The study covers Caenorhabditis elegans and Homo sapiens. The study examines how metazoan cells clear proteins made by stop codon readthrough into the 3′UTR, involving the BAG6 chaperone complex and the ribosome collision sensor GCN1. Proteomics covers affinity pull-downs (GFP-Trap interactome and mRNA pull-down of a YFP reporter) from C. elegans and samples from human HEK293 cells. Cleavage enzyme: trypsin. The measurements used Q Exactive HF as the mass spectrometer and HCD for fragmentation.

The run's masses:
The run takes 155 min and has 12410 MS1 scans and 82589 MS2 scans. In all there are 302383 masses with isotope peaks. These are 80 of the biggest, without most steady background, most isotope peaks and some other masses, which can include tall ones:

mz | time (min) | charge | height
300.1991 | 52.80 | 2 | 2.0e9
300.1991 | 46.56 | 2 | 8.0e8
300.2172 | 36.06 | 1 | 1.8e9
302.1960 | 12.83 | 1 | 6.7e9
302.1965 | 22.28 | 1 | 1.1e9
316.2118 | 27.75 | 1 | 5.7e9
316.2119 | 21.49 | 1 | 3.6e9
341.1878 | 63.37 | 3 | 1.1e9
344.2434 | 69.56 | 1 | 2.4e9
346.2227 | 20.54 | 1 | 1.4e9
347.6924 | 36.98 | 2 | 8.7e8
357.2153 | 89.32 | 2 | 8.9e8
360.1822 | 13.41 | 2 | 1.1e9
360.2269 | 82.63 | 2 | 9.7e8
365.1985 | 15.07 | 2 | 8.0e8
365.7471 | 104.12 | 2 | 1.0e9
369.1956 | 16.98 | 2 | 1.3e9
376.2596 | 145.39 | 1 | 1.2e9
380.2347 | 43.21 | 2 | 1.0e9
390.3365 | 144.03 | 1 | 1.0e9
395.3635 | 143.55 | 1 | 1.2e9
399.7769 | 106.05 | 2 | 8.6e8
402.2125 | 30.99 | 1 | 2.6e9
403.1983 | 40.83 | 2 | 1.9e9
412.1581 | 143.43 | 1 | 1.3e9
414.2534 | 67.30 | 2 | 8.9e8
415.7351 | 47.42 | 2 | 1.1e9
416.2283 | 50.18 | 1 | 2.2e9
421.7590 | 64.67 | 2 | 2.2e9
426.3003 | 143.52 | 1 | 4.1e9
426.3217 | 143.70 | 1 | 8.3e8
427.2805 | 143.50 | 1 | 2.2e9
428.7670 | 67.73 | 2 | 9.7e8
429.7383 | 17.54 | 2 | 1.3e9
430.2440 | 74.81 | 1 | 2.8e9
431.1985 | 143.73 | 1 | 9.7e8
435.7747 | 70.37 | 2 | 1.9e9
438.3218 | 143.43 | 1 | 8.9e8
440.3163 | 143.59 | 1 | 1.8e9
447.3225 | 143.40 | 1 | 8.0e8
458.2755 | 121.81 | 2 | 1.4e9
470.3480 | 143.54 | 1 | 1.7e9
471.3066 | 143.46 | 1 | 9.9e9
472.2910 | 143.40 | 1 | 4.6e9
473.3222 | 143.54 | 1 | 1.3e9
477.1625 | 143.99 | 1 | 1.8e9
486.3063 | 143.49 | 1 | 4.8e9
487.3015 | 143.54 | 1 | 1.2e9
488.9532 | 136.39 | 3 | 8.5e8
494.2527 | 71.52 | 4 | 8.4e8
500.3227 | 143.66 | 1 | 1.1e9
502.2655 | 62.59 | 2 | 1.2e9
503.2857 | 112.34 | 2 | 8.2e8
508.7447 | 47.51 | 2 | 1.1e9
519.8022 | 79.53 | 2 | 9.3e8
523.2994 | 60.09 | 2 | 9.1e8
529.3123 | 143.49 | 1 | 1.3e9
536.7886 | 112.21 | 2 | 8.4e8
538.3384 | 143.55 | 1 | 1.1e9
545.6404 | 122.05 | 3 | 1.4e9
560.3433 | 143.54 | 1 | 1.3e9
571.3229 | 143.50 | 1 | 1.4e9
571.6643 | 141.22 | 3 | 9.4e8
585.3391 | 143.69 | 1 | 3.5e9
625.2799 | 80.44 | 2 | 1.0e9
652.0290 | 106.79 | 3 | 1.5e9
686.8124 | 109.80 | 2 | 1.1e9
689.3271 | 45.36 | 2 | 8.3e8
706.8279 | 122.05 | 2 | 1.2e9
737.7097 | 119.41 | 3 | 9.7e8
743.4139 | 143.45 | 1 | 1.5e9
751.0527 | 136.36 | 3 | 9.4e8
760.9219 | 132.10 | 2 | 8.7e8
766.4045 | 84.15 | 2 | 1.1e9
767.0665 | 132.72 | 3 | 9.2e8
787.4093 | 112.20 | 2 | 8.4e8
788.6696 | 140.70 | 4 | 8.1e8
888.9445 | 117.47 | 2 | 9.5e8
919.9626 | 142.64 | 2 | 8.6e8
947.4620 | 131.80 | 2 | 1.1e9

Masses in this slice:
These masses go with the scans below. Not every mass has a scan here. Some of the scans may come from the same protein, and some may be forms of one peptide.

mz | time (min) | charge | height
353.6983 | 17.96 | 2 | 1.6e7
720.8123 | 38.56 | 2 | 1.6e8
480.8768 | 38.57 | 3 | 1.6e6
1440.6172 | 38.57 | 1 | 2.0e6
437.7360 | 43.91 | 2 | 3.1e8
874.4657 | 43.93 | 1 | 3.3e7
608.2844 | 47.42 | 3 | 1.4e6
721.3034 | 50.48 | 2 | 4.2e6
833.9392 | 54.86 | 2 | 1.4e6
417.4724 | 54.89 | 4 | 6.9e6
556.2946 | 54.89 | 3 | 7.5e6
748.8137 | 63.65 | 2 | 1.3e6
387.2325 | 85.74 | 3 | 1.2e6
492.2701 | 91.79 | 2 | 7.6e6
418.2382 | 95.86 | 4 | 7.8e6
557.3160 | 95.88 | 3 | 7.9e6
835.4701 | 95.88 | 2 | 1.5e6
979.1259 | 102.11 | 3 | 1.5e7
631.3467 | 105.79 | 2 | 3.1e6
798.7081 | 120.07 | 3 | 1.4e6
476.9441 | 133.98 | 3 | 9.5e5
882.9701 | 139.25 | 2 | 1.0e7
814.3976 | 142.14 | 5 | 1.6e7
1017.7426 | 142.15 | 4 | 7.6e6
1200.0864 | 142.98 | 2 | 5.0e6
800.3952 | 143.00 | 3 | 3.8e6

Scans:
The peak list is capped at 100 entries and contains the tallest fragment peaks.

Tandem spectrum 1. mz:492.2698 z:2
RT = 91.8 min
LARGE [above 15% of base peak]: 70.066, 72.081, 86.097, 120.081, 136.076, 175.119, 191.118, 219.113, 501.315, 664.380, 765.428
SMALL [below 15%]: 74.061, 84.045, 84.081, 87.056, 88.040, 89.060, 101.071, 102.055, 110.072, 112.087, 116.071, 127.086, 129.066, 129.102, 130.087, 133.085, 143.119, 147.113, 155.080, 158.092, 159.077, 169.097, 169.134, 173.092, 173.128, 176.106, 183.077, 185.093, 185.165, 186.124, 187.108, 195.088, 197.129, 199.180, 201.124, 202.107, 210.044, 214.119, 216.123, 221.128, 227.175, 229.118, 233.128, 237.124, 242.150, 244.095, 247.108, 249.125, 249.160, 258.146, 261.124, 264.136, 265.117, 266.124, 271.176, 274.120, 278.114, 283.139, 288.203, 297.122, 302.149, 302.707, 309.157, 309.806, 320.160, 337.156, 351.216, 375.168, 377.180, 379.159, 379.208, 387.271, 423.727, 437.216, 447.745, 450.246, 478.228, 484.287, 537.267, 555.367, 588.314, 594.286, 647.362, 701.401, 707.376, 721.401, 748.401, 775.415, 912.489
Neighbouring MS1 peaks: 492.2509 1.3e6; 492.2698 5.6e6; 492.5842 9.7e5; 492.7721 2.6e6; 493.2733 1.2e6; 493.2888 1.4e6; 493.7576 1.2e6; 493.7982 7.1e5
Sequence: AFTYNVLR (very strong)
Source protein: Vitellogenin-5 (vit-5, P06125) (or a close relative)
Annotation: imm(V) at 72.08 | imm(T) at 74.06 | imm(L/I) at 86.10 | imm(N) at 87.06 | imm(R-17) at 112.09 | imm(F) at 120.08 | imm(Y) at 136.08 | y1-17 at 158.09 | y1 at 175.12 | internal NV-28 at 186.12 | a2 at 191.12 | internal NV at 214.12 | b2 at 219.11 | internal FT-28 at 221.13 | internal TY-28 at 237.12 | internal TY-18 at 247.11 | internal FT at 249.13 | internal TY at 265.12 | y2-17 at 271.18 | internal YN at 278.11 | y2 at 288.20 | b3-18 at 302.15 | b3 at 320.16 | internal YNV at 377.18 | internal TYN at 379.16 | y3 at 387.27 | y7-18(2+) at 447.75 | internal TYNV at 478.23 | y4-17 at 484.29 | y4 at 501.32 | y5 at 664.38 | y6-17 at 748.40 | y6 at 765.43 | y7 at 912.49

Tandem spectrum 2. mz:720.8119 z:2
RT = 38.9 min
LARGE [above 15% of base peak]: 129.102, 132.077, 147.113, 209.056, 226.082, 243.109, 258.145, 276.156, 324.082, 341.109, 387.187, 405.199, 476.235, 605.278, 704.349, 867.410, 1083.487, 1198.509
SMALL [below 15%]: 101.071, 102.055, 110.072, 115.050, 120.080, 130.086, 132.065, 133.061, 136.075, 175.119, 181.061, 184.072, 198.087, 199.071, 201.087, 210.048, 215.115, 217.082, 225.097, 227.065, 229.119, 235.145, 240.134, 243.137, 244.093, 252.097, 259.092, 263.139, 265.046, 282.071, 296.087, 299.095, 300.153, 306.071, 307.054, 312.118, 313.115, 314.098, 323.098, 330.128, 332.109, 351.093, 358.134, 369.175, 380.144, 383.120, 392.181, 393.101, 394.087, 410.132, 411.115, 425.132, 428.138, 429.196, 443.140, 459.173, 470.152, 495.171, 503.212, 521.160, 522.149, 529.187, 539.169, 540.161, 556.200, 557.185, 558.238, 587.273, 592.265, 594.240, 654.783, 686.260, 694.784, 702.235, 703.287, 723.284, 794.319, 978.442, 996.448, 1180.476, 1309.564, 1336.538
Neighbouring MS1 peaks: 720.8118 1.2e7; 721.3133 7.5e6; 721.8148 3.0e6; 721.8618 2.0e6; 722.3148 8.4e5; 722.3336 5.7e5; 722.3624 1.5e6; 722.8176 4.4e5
Sequence: NQDSEYVEAEEK (very strong)
Source protein: Vitellogenin-5 (vit-5, P06125) (or a close relative)
Annotation: imm(Q) at 101.07 | imm(E) at 102.06 | y1-18 at 129.10 | y1-17 at 130.09 | imm(Y) at 136.08 | y1 at 147.11 | internal SE-18 at 199.07 | internal EA at 201.09 | a2 at 215.12 | internal SE at 217.08 | b2-18 at 225.10 | b2-17 at 226.08 | internal VE at 229.12 | internal YV-28 at 235.15 | b2 at 243.11 | internal QD at 244.09 | y2-18 at 258.15 | internal EE at 259.09 | internal YV at 263.14 | y2 at 276.16 | internal VEA at 300.15 | internal EAE-18 at 312.12 | internal DSE-18 at 314.10 | internal EAE at 330.13 | internal DSE at 332.11 | b3-17 at 341.11 | b3 at 358.13 | internal SEY at 380.14 | y3-18 at 387.19 | internal EYV at 392.18 | y3 at 405.20 | b4-17 at 428.14 | internal VEAE at 429.20 | internal EAEE at 459.17 | y4 at 476.24 | internal DSEY at 495.17 | b5-18 at 556.20 | b5-17 at 557.19 | y5-18 at 587.27 | y5 at 605.28 | y11-18(2+) at 654.78 | y6 at 704.35 | y7 at 867.41 | y8-18 at 978.44 | y8 at 996.45 | y9 at 1083.49 | y10 at 1198.51

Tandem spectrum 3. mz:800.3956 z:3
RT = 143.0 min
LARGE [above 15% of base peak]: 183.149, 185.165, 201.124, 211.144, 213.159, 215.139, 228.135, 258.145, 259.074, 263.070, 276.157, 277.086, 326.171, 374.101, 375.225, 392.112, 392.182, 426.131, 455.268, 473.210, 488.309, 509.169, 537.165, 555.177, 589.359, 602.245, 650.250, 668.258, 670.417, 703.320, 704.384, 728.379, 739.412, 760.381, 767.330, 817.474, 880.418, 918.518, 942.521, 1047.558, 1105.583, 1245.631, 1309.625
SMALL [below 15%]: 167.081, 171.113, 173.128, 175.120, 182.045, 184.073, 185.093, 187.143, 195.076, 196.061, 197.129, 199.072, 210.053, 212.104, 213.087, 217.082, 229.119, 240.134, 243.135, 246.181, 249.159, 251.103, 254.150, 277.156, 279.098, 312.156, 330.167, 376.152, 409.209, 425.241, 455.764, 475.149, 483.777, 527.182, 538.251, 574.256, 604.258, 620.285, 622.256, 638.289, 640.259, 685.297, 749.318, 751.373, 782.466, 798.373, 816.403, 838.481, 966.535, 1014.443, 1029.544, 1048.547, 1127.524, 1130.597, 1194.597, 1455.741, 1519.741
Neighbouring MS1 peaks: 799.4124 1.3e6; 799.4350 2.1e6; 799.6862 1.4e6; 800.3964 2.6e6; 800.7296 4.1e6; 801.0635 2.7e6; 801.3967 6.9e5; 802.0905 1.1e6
Sequence: EM[+15.9949]DYIVLPIDM[+15.9949]ETIDTLVEK (very strong)
Source protein: Vitellogenin-5 (vit-5, P06125)
Annotation: internal LP-28 at 183.15 | internal IV-28 at 185.17 | internal TI-28 at 187.14 | internal TI-18 at 197.13 | internal DT-18 at 199.07 | internal ID-28 at 201.12 | internal LP at 211.14 | b2-64 at 213.09 | internal IV at 213.16 | internal TI at 215.14 | internal DT at 217.08 | internal ID at 229.12 | internal YI-28 at 249.16 | internal DY-28 at 251.10 | y2-18 at 258.15 | b2-18 at 259.07 | internal M[+15.9949]D at 263.07 | y2 at 276.16 | b2 at 277.09 | internal YI at 277.16 | internal DY at 279.10 | internal TID-18 at 312.16 | internal PID at 326.17 | internal TID at 330.17 | b3-18 at 374.10 | y3 at 375.23 | internal IDM[+15.9949] at 376.15 | b3 at 392.11 | internal DYI at 392.18 | internal M[+15.9949]DY at 426.13 | internal PIDM[+15.9949] at 473.21 | y4 at 488.31 | a4 at 527.18 | b4-18 at 537.17 | b4 at 555.18 | y5 at 589.36 | b5-64 at 604.26 | b5-18 at 650.25 | b5 at 668.26 | y6 at 704.38 | y13-64(2+) at 728.38 | b6-18 at 749.32 | y13-18(2+) at 751.37 | y13(2+) at 760.38 | b6 at 767.33 | y7 at 817.47 | b7 at 880.42 | y8 at 918.52 | y9-18 at 1029.54 | y9 at 1047.56 | y10-64 at 1130.60 | y10 at 1194.60 | y11-64 at 1245.63 | y11 at 1309.63

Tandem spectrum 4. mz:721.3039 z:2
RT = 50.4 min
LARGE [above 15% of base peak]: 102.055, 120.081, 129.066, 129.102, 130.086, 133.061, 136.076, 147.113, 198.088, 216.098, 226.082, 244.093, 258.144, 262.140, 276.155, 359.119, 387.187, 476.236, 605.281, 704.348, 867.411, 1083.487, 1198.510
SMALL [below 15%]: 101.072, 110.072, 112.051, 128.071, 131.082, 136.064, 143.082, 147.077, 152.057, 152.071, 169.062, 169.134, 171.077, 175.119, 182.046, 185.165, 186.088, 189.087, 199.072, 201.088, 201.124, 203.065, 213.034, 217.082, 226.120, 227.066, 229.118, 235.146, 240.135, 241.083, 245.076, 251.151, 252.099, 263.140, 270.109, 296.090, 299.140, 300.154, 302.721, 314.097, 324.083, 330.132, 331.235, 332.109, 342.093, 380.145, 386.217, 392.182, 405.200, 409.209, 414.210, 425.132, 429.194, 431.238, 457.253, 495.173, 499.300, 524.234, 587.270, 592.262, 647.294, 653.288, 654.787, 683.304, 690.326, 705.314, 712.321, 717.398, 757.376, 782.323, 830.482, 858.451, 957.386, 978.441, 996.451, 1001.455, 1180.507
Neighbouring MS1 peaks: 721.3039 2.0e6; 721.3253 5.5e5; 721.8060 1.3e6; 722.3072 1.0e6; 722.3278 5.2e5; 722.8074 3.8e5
Against scan 2, this peptide measures about 0.98 Da heavier. Shared peaks include scan 2's y3, y4, y5, y6, y7, y8, y9 and y10. Shifted by that mass: scan 2's b2 to 244.09, b3 to 359.12.
Sequence: N[+0.9840]QDSEYVEAEEK (moderate); else NQ[+0.9840]DSEYVEAEEK (very weak)
Localization is not certain.
Source protein: Vitellogenin-5 (vit-5, P06125) (or a close relative)
Annotation, assuming the first: imm(Q) at 101.07 | imm(E) at 102.06 | y1-18 at 129.10 | y1-17 at 130.09 | imm(Y) at 136.08 | y1 at 147.11 | internal SE-28 at 189.09 | internal SE-18 at 199.07 | internal EA at 201.09 | internal VE-28 at 201.12 | internal DS at 203.07 | a2 at 216.10 | internal SE at 217.08 | b2-18 at 226.08 | b2-17 at 227.07 | internal VE at 229.12 | internal YV-28 at 235.15 | b2 at 244.09 | y2-18 at 258.14 | internal YV at 263.14 | y2 at 276.16 | internal VEA at 300.15 | internal DSE-18 at 314.10 | internal EAE at 330.13 | internal DSE at 332.11 | b3-17 at 342.09 | b3 at 359.12 | internal SEY at 380.15 | y3-18 at 387.19 | internal EYV at 392.18 | y3 at 405.20 | y4 at 476.24 | internal DSEY at 495.17 | y5-18 at 587.27 | y5 at 605.28 | y11-18(2+) at 654.79 | y6 at 704.35 | y7 at 867.41 | y8-18 at 978.44 | y8 at 996.45 | y9 at 1083.49 | y10-18 at 1180.51 | y10 at 1198.51

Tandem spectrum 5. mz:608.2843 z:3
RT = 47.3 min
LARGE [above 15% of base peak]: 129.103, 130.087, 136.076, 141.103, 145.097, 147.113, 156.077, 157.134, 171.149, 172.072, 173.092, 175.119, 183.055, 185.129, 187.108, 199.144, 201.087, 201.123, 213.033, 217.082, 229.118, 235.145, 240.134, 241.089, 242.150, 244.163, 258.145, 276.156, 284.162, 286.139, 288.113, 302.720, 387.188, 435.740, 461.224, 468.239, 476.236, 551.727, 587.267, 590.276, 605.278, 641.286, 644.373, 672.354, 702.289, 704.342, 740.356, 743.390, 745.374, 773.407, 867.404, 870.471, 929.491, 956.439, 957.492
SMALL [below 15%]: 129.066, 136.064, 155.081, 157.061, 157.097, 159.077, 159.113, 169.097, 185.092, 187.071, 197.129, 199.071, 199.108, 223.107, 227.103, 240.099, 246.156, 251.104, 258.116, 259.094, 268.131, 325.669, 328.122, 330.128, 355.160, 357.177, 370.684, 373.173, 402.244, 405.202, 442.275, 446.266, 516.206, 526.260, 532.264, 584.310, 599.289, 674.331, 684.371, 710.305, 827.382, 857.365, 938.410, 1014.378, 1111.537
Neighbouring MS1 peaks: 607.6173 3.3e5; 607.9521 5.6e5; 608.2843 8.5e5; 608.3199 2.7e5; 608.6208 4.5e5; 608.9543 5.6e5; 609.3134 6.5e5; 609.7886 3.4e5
Compared with scan 2, the neutral mass is about 382.22 Da heavier. Recurring here: scan 2's y1, y2, y3, y4, y5, y6 and y7. Shifted by that mass: scan 2's b3 to 740.36 (b6 here).
Sequence: VPK[+58.0055]NQDSEYVEAEEK (moderate)
Source protein: Vitellogenin-5 (vit-5, P06125) (or a close relative), if the peptide is right
Annotation: y1-18 at 129.10 | y1-17 at 130.09 | imm(Y) at 136.08 | y1 at 147.11 | b2 at 197.13 | b4-18(2+) at 240.13 | y2-18 at 258.15 | y2 at 276.16 | internal EAE at 330.13 | b6(2+) at 370.68 | y3-18 at 387.19 | y3 at 405.20 | y4 at 476.24 | internal PK[+58.0055]NQ at 526.26 | y5-18 at 587.27 | y5 at 605.28 | internal PK[+58.0055]NQD at 641.29 | y6 at 704.34 | b6 at 740.36 | b7 at 827.38 | y7 at 867.40 | b8-18 at 938.41 | b8 at 956.44

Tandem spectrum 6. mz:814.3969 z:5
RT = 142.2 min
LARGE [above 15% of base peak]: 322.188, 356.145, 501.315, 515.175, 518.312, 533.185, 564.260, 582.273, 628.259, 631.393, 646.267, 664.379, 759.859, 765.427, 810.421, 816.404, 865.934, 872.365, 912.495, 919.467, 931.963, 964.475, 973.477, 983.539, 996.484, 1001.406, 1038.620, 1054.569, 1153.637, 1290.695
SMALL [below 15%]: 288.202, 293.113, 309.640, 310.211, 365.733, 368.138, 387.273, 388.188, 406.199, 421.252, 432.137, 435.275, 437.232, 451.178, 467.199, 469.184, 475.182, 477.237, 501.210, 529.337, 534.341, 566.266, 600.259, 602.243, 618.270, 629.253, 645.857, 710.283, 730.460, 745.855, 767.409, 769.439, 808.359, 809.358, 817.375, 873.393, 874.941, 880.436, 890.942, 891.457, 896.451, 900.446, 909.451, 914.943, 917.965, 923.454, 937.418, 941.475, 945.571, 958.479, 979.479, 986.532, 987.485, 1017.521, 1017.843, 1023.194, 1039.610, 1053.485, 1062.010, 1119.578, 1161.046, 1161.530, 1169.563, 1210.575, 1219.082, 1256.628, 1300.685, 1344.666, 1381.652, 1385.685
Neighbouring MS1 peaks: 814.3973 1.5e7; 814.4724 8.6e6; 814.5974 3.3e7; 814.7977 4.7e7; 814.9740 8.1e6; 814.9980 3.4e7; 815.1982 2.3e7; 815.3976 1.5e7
Against scan 1, this peptide measures about 3084.42 Da heavier. Shared peaks include that scan's y2, y3, y4, y5, y6 and y7.
Sequence: M[+15.9949]M[+15.9949]HTIPEEPVLAHIVSQMENESNQHVAAFTYNVLR (very strong)
Source protein: Vitellogenin-5 (vit-5, P06125) (or a close relative)
Annotation: y2 at 288.20 | internal PVL at 310.21 | internal LAH at 322.19 | internal PEE at 356.15 | b3-64 at 368.14 | y3 at 387.27 | b3 at 432.14 | internal LAHI at 435.28 | internal SNQH at 467.20 | b4-64 at 469.18 | b8(2+) at 501.21 | y4 at 501.32 | b4-18 at 515.18 | internal PVLAH at 518.31 | b4 at 533.19 | b5-64 at 582.27 | a5 at 618.27 | b5-18 at 628.26 | internal PVLAHI at 631.39 | y11(2+) at 645.86 | b5 at 646.27 | y5 at 664.38 | b13(2+) at 759.86 | y6 at 765.43 | y14(2+) at 810.42 | b14(2+) at 816.40 | b15(2+) at 865.93 | b7 at 872.37 | y15(2+) at 874.94 | b16-18(2+) at 900.45 | b16(2+) at 909.45 | y7 at 912.50 | y16-17(2+) at 923.45 | y16(2+) at 931.96 | b17-18(2+) at 964.48 | b17(2+) at 973.48 | y8 at 983.54 | y17-18(2+) at 987.49 | y17(2+) at 996.48 | b8 at 1001.41 | y27(3+) at 1023.19 | y18-17(2+) at 1053.49 | y9 at 1054.57 | y18(2+) at 1062.01 | y10 at 1153.64 | y20-17(2+) at 1161.05 | y21-17(2+) at 1210.58 | y21(2+) at 1219.08 | y11 at 1290.70 | b12 at 1381.65
Likely co-fragmented peptide: EYLALPAEIVPATIK, 2+, precursor 814.47. Ions: b2 at 293.11 | b3 at 406.20 | b4 at 477.24 | y5 at 529.34 | y10 at 1038.62

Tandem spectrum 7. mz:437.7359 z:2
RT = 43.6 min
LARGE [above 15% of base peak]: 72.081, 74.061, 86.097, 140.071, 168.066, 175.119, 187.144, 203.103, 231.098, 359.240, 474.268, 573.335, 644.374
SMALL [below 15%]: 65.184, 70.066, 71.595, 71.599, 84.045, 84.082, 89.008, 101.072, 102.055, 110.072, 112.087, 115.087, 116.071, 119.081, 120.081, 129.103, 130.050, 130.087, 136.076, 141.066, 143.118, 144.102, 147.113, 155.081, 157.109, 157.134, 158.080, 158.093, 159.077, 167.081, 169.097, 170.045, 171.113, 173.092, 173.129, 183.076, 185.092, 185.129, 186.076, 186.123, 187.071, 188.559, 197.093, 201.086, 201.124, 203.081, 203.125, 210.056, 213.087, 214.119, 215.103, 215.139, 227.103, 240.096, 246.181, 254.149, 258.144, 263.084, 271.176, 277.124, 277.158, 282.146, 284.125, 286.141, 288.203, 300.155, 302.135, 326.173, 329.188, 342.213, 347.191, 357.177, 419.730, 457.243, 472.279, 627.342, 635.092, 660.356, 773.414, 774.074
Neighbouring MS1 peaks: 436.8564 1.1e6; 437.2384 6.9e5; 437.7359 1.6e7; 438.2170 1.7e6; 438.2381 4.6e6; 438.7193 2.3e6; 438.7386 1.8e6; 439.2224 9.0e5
Sequence: TEAVDALR (very strong)
Source protein: Vitellogenin-5 (vit-5, P06125) (or a close relative)
Annotation: imm(V) at 72.08 | a1 at 74.06 | imm(E-18) at 84.05 | imm(L/I) at 86.10 | imm(E) at 102.06 | imm(R-17) at 112.09 | internal AV-28 at 143.12 | y1-18 at 157.11 | internal AL-28 at 157.13 | y1-17 at 158.09 | internal DA-28 at 159.08 | internal AV at 171.11 | internal EA-28 at 173.09 | y1 at 175.12 | internal EA-18 at 183.08 | internal AL at 185.13 | internal DA at 187.07 | internal EA at 201.09 | a2 at 203.10 | b2-18 at 213.09 | internal VD at 215.10 | b2 at 231.10 | y2-17 at 271.18 | internal EAV-18 at 282.15 | b3-18 at 284.13 | internal AVD at 286.14 | y2 at 288.20 | internal EAV at 300.16 | b3 at 302.14 | y3-17 at 342.21 | internal AVDA at 357.18 | y3 at 359.24 | y4-17 at 457.24 | y4 at 474.27 | y5 at 573.34 | y6-17 at 627.34 | y6 at 644.37 | y7 at 773.41

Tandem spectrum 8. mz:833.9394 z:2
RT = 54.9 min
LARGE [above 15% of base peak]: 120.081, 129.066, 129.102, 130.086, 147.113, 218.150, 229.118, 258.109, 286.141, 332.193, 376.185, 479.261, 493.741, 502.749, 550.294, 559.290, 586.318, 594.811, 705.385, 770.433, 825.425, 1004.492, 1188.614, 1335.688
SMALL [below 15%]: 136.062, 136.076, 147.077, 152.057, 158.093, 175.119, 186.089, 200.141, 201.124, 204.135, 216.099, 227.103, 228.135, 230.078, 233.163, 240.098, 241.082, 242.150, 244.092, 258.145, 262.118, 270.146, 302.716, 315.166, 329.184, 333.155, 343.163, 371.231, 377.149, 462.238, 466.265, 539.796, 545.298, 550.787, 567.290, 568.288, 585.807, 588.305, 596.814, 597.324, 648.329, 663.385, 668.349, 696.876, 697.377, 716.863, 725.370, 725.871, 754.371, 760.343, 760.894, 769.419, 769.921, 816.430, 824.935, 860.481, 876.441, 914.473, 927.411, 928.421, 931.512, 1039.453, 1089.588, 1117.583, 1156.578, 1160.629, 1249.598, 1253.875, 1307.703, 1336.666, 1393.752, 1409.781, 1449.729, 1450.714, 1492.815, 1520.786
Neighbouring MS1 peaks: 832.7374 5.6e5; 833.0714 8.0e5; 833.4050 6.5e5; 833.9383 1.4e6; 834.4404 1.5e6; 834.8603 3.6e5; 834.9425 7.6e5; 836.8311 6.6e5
Sequence: EQPHREVQLAFNAK (very strong)
Source protein: Vitellogenin-5 (vit-5, P06125)
Annotation: imm(F) at 120.08 | y1-18 at 129.10 | y1-17 at 130.09 | y1 at 147.11 | internal NA-28 at 158.09 | internal NA at 186.09 | y2-18 at 200.14 | y2-17 at 201.12 | y2 at 218.15 | internal VQ at 228.14 | internal EV at 229.12 | b2-18 at 240.10 | b2-17 at 241.08 | internal QL at 242.15 | b2 at 258.11 | internal FN at 262.12 | y3-17 at 315.17 | y3 at 332.19 | internal AFN at 333.16 | y4-17 at 462.24 | y4 at 479.26 | b8-18(2+) at 493.74 | b8(2+) at 502.75 | y5 at 550.29 | b9-17(2+) at 550.79 | b9(2+) at 559.29 | b10-18(2+) at 585.81 | b10(2+) at 594.81 | b5 at 648.33 | y6 at 663.39 | b11(2+) at 668.35 | y12-17(2+) at 696.88 | y12-17(2+)+i at 697.38 | y12(2+) at 705.39 | b12-17(2+) at 716.86 | b12(2+) at 725.37 | b12(2+)+i at 725.87 | b6-17 at 760.34 | b13(2+) at 760.89 | y13(2+) at 769.42 | y13(2+)+i at 769.92 | prec-18(2+) at 824.94 | prec-17(2+) at 825.43 | b7 at 876.44 | b8 at 1004.49 | a9 at 1089.59 | b9 at 1117.58 | b10 at 1188.61 | b11 at 1335.69 | y12 at 1409.78 | b12 at 1449.73 | b13 at 1520.79

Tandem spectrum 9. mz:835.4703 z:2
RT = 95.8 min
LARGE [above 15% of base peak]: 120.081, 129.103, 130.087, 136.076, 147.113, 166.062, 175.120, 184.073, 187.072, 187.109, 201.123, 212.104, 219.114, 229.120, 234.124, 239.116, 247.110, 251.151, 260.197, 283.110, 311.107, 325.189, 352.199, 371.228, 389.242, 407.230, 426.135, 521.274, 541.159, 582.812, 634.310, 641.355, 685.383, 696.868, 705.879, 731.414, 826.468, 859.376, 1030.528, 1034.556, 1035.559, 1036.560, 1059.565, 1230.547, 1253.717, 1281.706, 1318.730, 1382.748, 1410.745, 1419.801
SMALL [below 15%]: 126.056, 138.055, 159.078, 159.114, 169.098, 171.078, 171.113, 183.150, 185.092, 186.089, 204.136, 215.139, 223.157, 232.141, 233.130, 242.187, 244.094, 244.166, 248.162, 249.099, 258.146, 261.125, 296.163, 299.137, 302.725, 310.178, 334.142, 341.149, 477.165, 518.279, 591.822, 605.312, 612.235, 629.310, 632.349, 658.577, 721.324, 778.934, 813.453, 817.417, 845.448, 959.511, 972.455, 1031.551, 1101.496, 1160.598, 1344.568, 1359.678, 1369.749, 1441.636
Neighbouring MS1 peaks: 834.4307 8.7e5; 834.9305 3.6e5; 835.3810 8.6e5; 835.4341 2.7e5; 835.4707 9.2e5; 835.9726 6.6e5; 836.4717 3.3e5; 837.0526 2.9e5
Sequence: LHTPLRFESTVELK (very strong)
Source protein: Vitellogenin-5 (vit-5, P06125) (or a close relative)
Annotation: imm(F) at 120.08 | y1-18 at 129.10 | y1-17 at 130.09 | y1 at 147.11 | a2 at 223.16 | y2-18 at 242.19 | b2 at 251.15 | y2 at 260.20 | b3 at 352.20 | y3-18 at 371.23 | y3 at 389.24 | b10-18(2+) at 582.81 | b10(2+) at 591.82 | b11-18(2+) at 632.35 | b11(2+) at 641.36 | b12-18(2+) at 696.87 | b12(2+) at 705.88 | y13(2+) at 778.93 | prec-18(2+) at 826.47 | b11 at 1281.71 | y11 at 1318.73 | a12 at 1382.75 | b12 at 1410.75 | y12 at 1419.80

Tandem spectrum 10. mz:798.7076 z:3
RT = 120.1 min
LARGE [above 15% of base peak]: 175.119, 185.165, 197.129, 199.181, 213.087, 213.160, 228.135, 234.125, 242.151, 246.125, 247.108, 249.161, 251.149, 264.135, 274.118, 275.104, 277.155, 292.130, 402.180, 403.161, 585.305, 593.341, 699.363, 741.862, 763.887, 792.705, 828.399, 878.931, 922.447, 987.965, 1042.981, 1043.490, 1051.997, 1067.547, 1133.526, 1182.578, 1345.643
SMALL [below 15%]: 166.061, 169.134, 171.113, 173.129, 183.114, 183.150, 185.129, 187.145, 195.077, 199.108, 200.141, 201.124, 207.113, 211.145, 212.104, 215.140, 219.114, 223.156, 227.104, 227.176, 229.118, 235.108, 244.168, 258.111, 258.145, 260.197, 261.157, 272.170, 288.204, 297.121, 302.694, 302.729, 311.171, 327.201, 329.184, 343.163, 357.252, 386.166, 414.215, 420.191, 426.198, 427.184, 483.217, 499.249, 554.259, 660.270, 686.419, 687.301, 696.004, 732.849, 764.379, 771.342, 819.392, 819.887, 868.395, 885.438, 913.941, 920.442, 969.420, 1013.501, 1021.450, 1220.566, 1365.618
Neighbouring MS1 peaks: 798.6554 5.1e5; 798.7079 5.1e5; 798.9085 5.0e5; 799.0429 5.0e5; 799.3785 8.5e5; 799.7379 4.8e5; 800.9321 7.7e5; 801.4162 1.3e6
Sequence: QYQMSTEEIDRQYETFGLR (very strong)
Source protein: Vitellogenin-5 (vit-5, P06125) (or a close relative)
Annotation: internal GL at 171.11 | y1 at 175.12 | internal ID-28 at 201.12 | internal ID at 229.12 | a2 at 264.14 | b2-18 at 274.12 | b2-17 at 275.10 | y2 at 288.20 | b2 at 292.13 | b3-18 at 402.18 | b3-17 at 403.16 | b3 at 420.19 | y9(2+) at 585.31 | y5 at 593.34 | y11(2+) at 699.36 | y12(2+) at 763.89 | prec-18(3+) at 792.71 | y13-17(2+) at 819.89 | y13(2+) at 828.40 | y14(2+) at 878.93 | y15-17(2+) at 913.94 | y15(2+) at 922.45 | y16(2+) at 987.97 | y8 at 1013.50 | y17-18(2+) at 1042.98 | y17-17(2+) at 1043.49 | y17(2+) at 1052.00 | y18(2+) at 1133.53

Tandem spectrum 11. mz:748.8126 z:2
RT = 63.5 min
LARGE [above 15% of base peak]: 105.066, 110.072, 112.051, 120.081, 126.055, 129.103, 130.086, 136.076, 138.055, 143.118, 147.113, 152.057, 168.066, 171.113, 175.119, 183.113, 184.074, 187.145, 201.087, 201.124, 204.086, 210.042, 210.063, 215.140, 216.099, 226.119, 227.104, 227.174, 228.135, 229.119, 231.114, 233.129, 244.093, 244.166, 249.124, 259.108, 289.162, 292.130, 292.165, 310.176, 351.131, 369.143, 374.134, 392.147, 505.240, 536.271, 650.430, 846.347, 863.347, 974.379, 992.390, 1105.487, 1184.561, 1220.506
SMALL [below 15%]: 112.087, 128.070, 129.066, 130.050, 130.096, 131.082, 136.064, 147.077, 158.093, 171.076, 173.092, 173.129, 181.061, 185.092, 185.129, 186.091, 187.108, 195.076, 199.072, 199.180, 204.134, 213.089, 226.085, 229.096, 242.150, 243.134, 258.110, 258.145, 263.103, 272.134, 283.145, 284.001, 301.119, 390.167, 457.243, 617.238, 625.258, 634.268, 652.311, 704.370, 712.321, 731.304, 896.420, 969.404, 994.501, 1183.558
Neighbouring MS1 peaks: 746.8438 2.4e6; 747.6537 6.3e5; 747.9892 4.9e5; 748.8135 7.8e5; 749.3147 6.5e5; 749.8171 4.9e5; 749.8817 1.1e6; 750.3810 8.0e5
Sequence: EFDLENN[+0.9840]ESENR (weak); else EFDLEN[+0.9840]NESENR (weak)
Localization is not certain.
Source protein: Vitellogenin-5 (vit-5, P06125) (or a close relative)
Annotation, assuming the first: imm(R-17) at 112.09 | imm(F) at 120.08 | y1-17 at 158.09 | y1 at 175.12 | a2 at 249.12 | b2-18 at 259.11 | y2-17 at 272.13 | y2 at 289.16 | b3-18 at 374.13 | b3 at 392.15 | y4 at 505.24 | b5 at 634.27 | y6-18 at 731.30 | b7 at 863.35 | b8-18 at 974.38 | b8 at 992.39 | y9 at 1105.49 | y10 at 1220.51

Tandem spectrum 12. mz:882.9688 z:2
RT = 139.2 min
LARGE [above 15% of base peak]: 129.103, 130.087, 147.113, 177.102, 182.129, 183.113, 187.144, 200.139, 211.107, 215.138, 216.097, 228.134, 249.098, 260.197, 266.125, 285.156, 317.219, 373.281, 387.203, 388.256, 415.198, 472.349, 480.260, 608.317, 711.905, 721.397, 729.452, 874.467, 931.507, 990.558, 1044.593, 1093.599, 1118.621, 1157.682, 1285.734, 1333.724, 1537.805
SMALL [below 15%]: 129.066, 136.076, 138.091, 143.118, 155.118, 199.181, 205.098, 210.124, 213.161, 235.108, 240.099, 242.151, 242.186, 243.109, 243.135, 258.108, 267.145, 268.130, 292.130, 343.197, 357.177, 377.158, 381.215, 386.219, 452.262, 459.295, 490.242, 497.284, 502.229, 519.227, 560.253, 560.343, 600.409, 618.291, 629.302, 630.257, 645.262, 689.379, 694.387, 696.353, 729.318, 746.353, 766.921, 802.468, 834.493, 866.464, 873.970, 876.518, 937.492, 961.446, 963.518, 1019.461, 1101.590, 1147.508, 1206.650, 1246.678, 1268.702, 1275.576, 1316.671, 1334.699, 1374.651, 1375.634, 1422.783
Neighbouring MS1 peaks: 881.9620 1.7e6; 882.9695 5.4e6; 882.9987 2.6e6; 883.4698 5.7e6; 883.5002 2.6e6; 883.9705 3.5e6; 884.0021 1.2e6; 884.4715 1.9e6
Sequence: QVGFSQQNFEQVILK (very strong)
Source protein: Vitellogenin-5 (vit-5, P06125) (or a close relative)
Annotation: y1-18 at 129.10 | y1-17 at 130.09 | y1 at 147.11 | internal GF-28 at 177.10 | a2 at 200.14 | internal GF at 205.10 | b2-18 at 210.12 | b2-17 at 211.11 | internal VI at 213.16 | internal SQ at 216.10 | b2 at 228.13 | internal FS at 235.11 | internal EQ-18 at 240.10 | y2-18 at 242.19 | internal QN at 243.11 | internal EQ at 258.11 | y2 at 260.20 | b3-18 at 267.15 | b3-17 at 268.13 | b3 at 285.16 | internal GFS at 292.13 | internal EQV at 357.18 | y3 at 373.28 | b4-17 at 415.20 | y4 at 472.35 | b5-17 at 502.23 | y5 at 600.41 | b6-18 at 629.30 | y6 at 729.45 | prec-18(2+) at 873.97 | prec-18(2+)+i at 874.47 | y7 at 876.52 | y8 at 990.56 | b9-17 at 1019.46 | y9-17 at 1101.59 | y9 at 1118.62 | b10-18 at 1147.51 | y10 at 1246.68 | b11-18 at 1275.58 | y11 at 1333.72 | b12-18 at 1374.65 | b12-17 at 1375.63 | y13 at 1537.81

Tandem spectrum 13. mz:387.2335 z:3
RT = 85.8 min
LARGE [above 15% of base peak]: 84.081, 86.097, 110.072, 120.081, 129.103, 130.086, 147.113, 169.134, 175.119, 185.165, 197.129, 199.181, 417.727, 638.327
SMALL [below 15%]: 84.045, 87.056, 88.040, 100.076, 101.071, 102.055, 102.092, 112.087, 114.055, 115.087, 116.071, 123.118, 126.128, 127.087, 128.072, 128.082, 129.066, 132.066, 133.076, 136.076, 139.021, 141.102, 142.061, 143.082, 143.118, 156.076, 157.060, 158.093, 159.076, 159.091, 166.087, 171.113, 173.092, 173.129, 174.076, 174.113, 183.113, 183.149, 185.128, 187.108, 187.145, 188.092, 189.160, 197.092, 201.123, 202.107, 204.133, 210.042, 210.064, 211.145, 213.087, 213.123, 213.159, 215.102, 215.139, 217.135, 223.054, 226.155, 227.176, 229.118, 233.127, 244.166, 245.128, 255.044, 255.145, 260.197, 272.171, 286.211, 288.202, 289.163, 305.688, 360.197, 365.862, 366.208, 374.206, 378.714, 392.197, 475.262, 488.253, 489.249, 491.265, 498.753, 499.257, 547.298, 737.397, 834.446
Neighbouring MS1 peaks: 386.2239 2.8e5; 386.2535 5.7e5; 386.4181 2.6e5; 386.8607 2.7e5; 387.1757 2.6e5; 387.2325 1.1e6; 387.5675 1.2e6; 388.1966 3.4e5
Sequence: VLLPVYK[+58.0055]NR (moderate)
Source protein: Vitellogenin-5 (vit-5, P06125) (or a close relative), if the peptide is right
Annotation: imm(L/I) at 86.10 | imm(N) at 87.06 | imm(R-17) at 112.09 | imm(Y) at 136.08 | y1-17 at 158.09 | y1 at 175.12 | a2 at 185.17 | b2 at 213.16 | y2 at 289.16 | y6(2+) at 417.73 | y3 at 475.26 | y4 at 638.33 | y5 at 737.40 | y6 at 834.45

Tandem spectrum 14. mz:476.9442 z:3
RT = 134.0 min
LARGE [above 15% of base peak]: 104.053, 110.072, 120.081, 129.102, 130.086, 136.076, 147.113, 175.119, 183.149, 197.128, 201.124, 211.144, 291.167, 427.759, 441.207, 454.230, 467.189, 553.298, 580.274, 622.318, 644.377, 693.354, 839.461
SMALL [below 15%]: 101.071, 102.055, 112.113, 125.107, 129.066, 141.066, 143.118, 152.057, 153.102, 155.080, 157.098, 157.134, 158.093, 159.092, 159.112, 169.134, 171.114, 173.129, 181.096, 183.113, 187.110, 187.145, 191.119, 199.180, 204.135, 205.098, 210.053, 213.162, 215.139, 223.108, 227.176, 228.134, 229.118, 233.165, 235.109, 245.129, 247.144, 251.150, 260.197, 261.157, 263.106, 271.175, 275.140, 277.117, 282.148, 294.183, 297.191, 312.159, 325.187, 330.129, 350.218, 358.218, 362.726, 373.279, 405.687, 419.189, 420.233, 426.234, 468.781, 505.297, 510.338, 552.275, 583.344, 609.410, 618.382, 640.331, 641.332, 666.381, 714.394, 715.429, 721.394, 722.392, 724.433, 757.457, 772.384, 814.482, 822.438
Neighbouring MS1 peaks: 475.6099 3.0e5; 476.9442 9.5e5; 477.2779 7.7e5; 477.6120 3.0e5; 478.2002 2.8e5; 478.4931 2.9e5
Sequence: IPTTIGMPLTISGK (very strong)
Source protein: Vitellogenin-5 (vit-5, P06125) (or a close relative)
Annotation: imm(M) at 104.05 | y1-18 at 129.10 | y1-17 at 130.09 | y1 at 147.11 | a2 at 183.15 | y2-17 at 187.11 | y2 at 204.14 | b2 at 211.14 | y3 at 291.17 | b3-18 at 294.18 | y7(2+) at 358.22 | y5 at 505.30 | b6 at 583.34 | y6 at 618.38 | b7 at 714.39 | y7 at 715.43

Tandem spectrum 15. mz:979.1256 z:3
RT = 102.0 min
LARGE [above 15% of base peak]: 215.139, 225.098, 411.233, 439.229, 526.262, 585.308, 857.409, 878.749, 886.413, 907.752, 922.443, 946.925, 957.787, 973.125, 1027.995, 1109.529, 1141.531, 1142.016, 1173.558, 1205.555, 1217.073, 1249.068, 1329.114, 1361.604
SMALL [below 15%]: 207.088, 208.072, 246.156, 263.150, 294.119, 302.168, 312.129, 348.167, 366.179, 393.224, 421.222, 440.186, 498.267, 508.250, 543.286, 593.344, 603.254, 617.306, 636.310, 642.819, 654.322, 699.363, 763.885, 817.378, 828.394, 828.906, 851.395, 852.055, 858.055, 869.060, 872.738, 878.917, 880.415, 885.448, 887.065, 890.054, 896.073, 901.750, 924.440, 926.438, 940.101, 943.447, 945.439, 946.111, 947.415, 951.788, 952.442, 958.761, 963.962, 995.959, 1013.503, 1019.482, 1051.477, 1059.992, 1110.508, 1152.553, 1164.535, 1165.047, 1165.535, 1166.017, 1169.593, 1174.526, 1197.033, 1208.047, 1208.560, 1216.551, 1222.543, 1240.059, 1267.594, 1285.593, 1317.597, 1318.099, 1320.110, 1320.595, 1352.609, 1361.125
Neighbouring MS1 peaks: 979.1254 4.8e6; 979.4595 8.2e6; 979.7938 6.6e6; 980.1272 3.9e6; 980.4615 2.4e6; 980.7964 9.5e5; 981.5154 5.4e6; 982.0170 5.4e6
Compared with scan 10, this peptide measures about 541.25 Da heavier. Recurring here: that scan's y5, y8, y9(2+), y11(2+), y12(2+), y13(2+), y14(2+) and y15(2+).
Sequence: TISHSQYQM[+15.9949]STEEIDRQYETFGLR (very strong)
Source protein: Vitellogenin-5 (vit-5, P06125) (or a close relative)
Annotation: b2 at 215.14 | internal SHS-18 at 294.12 | b3 at 302.17 | internal SHS at 312.13 | a4 at 411.23 | b4-18 at 421.22 | b4 at 439.23 | internal SHSQ at 440.19 | a5 at 498.27 | b5-18 at 508.25 | b5 at 526.26 | y9(2+) at 585.31 | y5 at 593.34 | b6-18 at 636.31 | y10(2+) at 642.82 | b6 at 654.32 | y11(2+) at 699.36 | y12(2+) at 763.89 | b7 at 817.38 | y13(2+) at 828.39 | y14(2+) at 878.92 | y7 at 885.45 | y15(2+) at 922.44 | b8 at 945.44 | prec-64(3+) at 957.79 | y16-64(2+) at 963.96 | prec-18(3+) at 973.13 | y16(2+) at 995.96 | y8 at 1013.50 | y17-64(2+) at 1028.00 | y17-17(2+) at 1051.48 | y17(2+) at 1059.99 | y18-64(2+) at 1109.53 | y18(2+) at 1141.53 | y9 at 1169.59 | y19-64(2+) at 1173.56 | y19-17(2+) at 1197.03 | y19(2+) at 1205.56 | y20-64(2+) at 1217.07 | b20(2+) at 1222.54 | y20-18(2+) at 1240.06 | y20(2+) at 1249.07 | y10-17 at 1267.59 | y21-64(2+) at 1285.59 | y21(2+) at 1317.60 | y21(2+)+i at 1318.10 | y22-64(2+) at 1329.11 | y22-17(2+) at 1352.61 | y22(2+) at 1361.13

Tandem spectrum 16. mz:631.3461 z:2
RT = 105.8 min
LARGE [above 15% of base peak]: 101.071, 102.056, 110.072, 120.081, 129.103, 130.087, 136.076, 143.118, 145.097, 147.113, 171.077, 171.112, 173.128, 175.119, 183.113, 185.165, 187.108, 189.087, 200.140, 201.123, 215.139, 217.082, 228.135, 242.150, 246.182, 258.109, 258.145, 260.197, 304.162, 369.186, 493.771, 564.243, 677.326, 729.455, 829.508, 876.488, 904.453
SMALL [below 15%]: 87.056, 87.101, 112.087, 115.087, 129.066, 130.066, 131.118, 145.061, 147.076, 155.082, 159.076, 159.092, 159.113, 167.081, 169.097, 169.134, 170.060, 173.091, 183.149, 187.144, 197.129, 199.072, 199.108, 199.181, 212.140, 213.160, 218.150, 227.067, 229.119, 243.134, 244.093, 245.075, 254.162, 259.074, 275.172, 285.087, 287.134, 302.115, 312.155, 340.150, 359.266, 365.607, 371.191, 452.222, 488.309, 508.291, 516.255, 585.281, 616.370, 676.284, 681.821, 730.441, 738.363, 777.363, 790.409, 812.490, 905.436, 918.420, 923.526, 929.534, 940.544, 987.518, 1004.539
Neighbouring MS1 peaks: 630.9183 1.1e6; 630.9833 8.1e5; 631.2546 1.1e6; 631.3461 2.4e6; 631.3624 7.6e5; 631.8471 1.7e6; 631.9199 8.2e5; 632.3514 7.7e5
Sequence: SGIQM[+15.9949]LQEIVK (very strong)
Source protein: Vitellogenin-5 (vit-5, P06125) (or a close relative)
Annotation: imm(Q) at 101.07 | imm(E) at 102.06 | y1-18 at 129.10 | y1-17 at 130.09 | b2 at 145.06 | y1 at 147.11 | y2 at 246.18 | b3 at 258.15 | y3 at 359.27 | y4 at 488.31 | y8-18(2+) at 493.77 | y5 at 616.37 | y6 at 729.46 | y7-64 at 812.49 | y7 at 876.49 | y8-64 at 940.54 | y8-17 at 987.52 | y8 at 1004.54

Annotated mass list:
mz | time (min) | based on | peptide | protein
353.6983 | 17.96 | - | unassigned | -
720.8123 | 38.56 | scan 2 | NQDSEYVEAEEK | vit-5 (or a close relative)
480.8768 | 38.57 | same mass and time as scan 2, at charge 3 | NQDSEYVEAEEK | vit-5 (or a close relative)
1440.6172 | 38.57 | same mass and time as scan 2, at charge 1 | NQDSEYVEAEEK | vit-5 (or a close relative)
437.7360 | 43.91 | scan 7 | TEAVDALR | vit-5 (or a close relative)
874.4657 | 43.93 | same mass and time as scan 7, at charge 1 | TEAVDALR | vit-5 (or a close relative)
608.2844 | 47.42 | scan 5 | VPK[+58.0055]NQDSEYVEAEEK (uncertain) | vit-5 (or a close relative), if the peptide is right
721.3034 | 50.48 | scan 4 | N[+0.9840]QDSEYVEAEEK (site uncertain) | vit-5 (or a close relative)
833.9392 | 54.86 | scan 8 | EQPHREVQLAFNAK | vit-5
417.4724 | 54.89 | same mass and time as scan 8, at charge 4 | EQPHREVQLAFNAK | vit-5
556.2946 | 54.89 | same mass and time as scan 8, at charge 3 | EQPHREVQLAFNAK | vit-5
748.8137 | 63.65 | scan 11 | EFDLENN[+0.9840]ESENR (site uncertain) | vit-5 (or a close relative)
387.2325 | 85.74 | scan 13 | VLLPVYK[+58.0055]NR (uncertain) | vit-5 (or a close relative), if the peptide is right
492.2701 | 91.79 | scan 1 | AFTYNVLR | vit-5 (or a close relative)
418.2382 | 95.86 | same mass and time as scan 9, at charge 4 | LHTPLRFESTVELK | vit-5 (or a close relative)
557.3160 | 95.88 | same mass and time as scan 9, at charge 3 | LHTPLRFESTVELK | vit-5 (or a close relative)
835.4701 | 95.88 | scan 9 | LHTPLRFESTVELK | vit-5 (or a close relative)
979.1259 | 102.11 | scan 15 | TISHSQYQM[+15.9949]STEEIDRQYETFGLR | vit-5 (or a close relative)
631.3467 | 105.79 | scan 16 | SGIQM[+15.9949]LQEIVK | vit-5 (or a close relative)
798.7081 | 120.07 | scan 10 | QYQMSTEEIDRQYETFGLR | vit-5 (or a close relative)
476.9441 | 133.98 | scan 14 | IPTTIGMPLTISGK | vit-5 (or a close relative)
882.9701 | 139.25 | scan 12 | QVGFSQQNFEQVILK | vit-5 (or a close relative)
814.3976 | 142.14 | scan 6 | M[+15.9949]M[+15.9949]HTIPEEPVLAHIVSQMENESNQHVAAFTYNVLR | vit-5 (or a close relative)
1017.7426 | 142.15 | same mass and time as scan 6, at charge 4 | M[+15.9949]M[+15.9949]HTIPEEPVLAHIVSQMENESNQHVAAFTYNVLR | vit-5 (or a close relative)
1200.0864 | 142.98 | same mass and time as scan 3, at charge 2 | EM[+15.9949]DYIVLPIDM[+15.9949]ETIDTLVEK | vit-5
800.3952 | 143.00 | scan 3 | EM[+15.9949]DYIVLPIDM[+15.9949]ETIDTLVEK | vit-5

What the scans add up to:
- Scans 1, 2, 3, 4, 6, 7, 8, 9, 10, 11, 12, 14, 15 and 16: 13 peptides of Vitellogenin-5 (vit-5, P06125). These scans cover residues 541-548, 583-617, 703-717, 739-749, 775-794, 831-844, 901-914, 949-984, 1046-1057 and 1145-1158 of its 1603 residues. 11 of the peptides could also come from a close relative. Scans 5 and 13 may belong here too.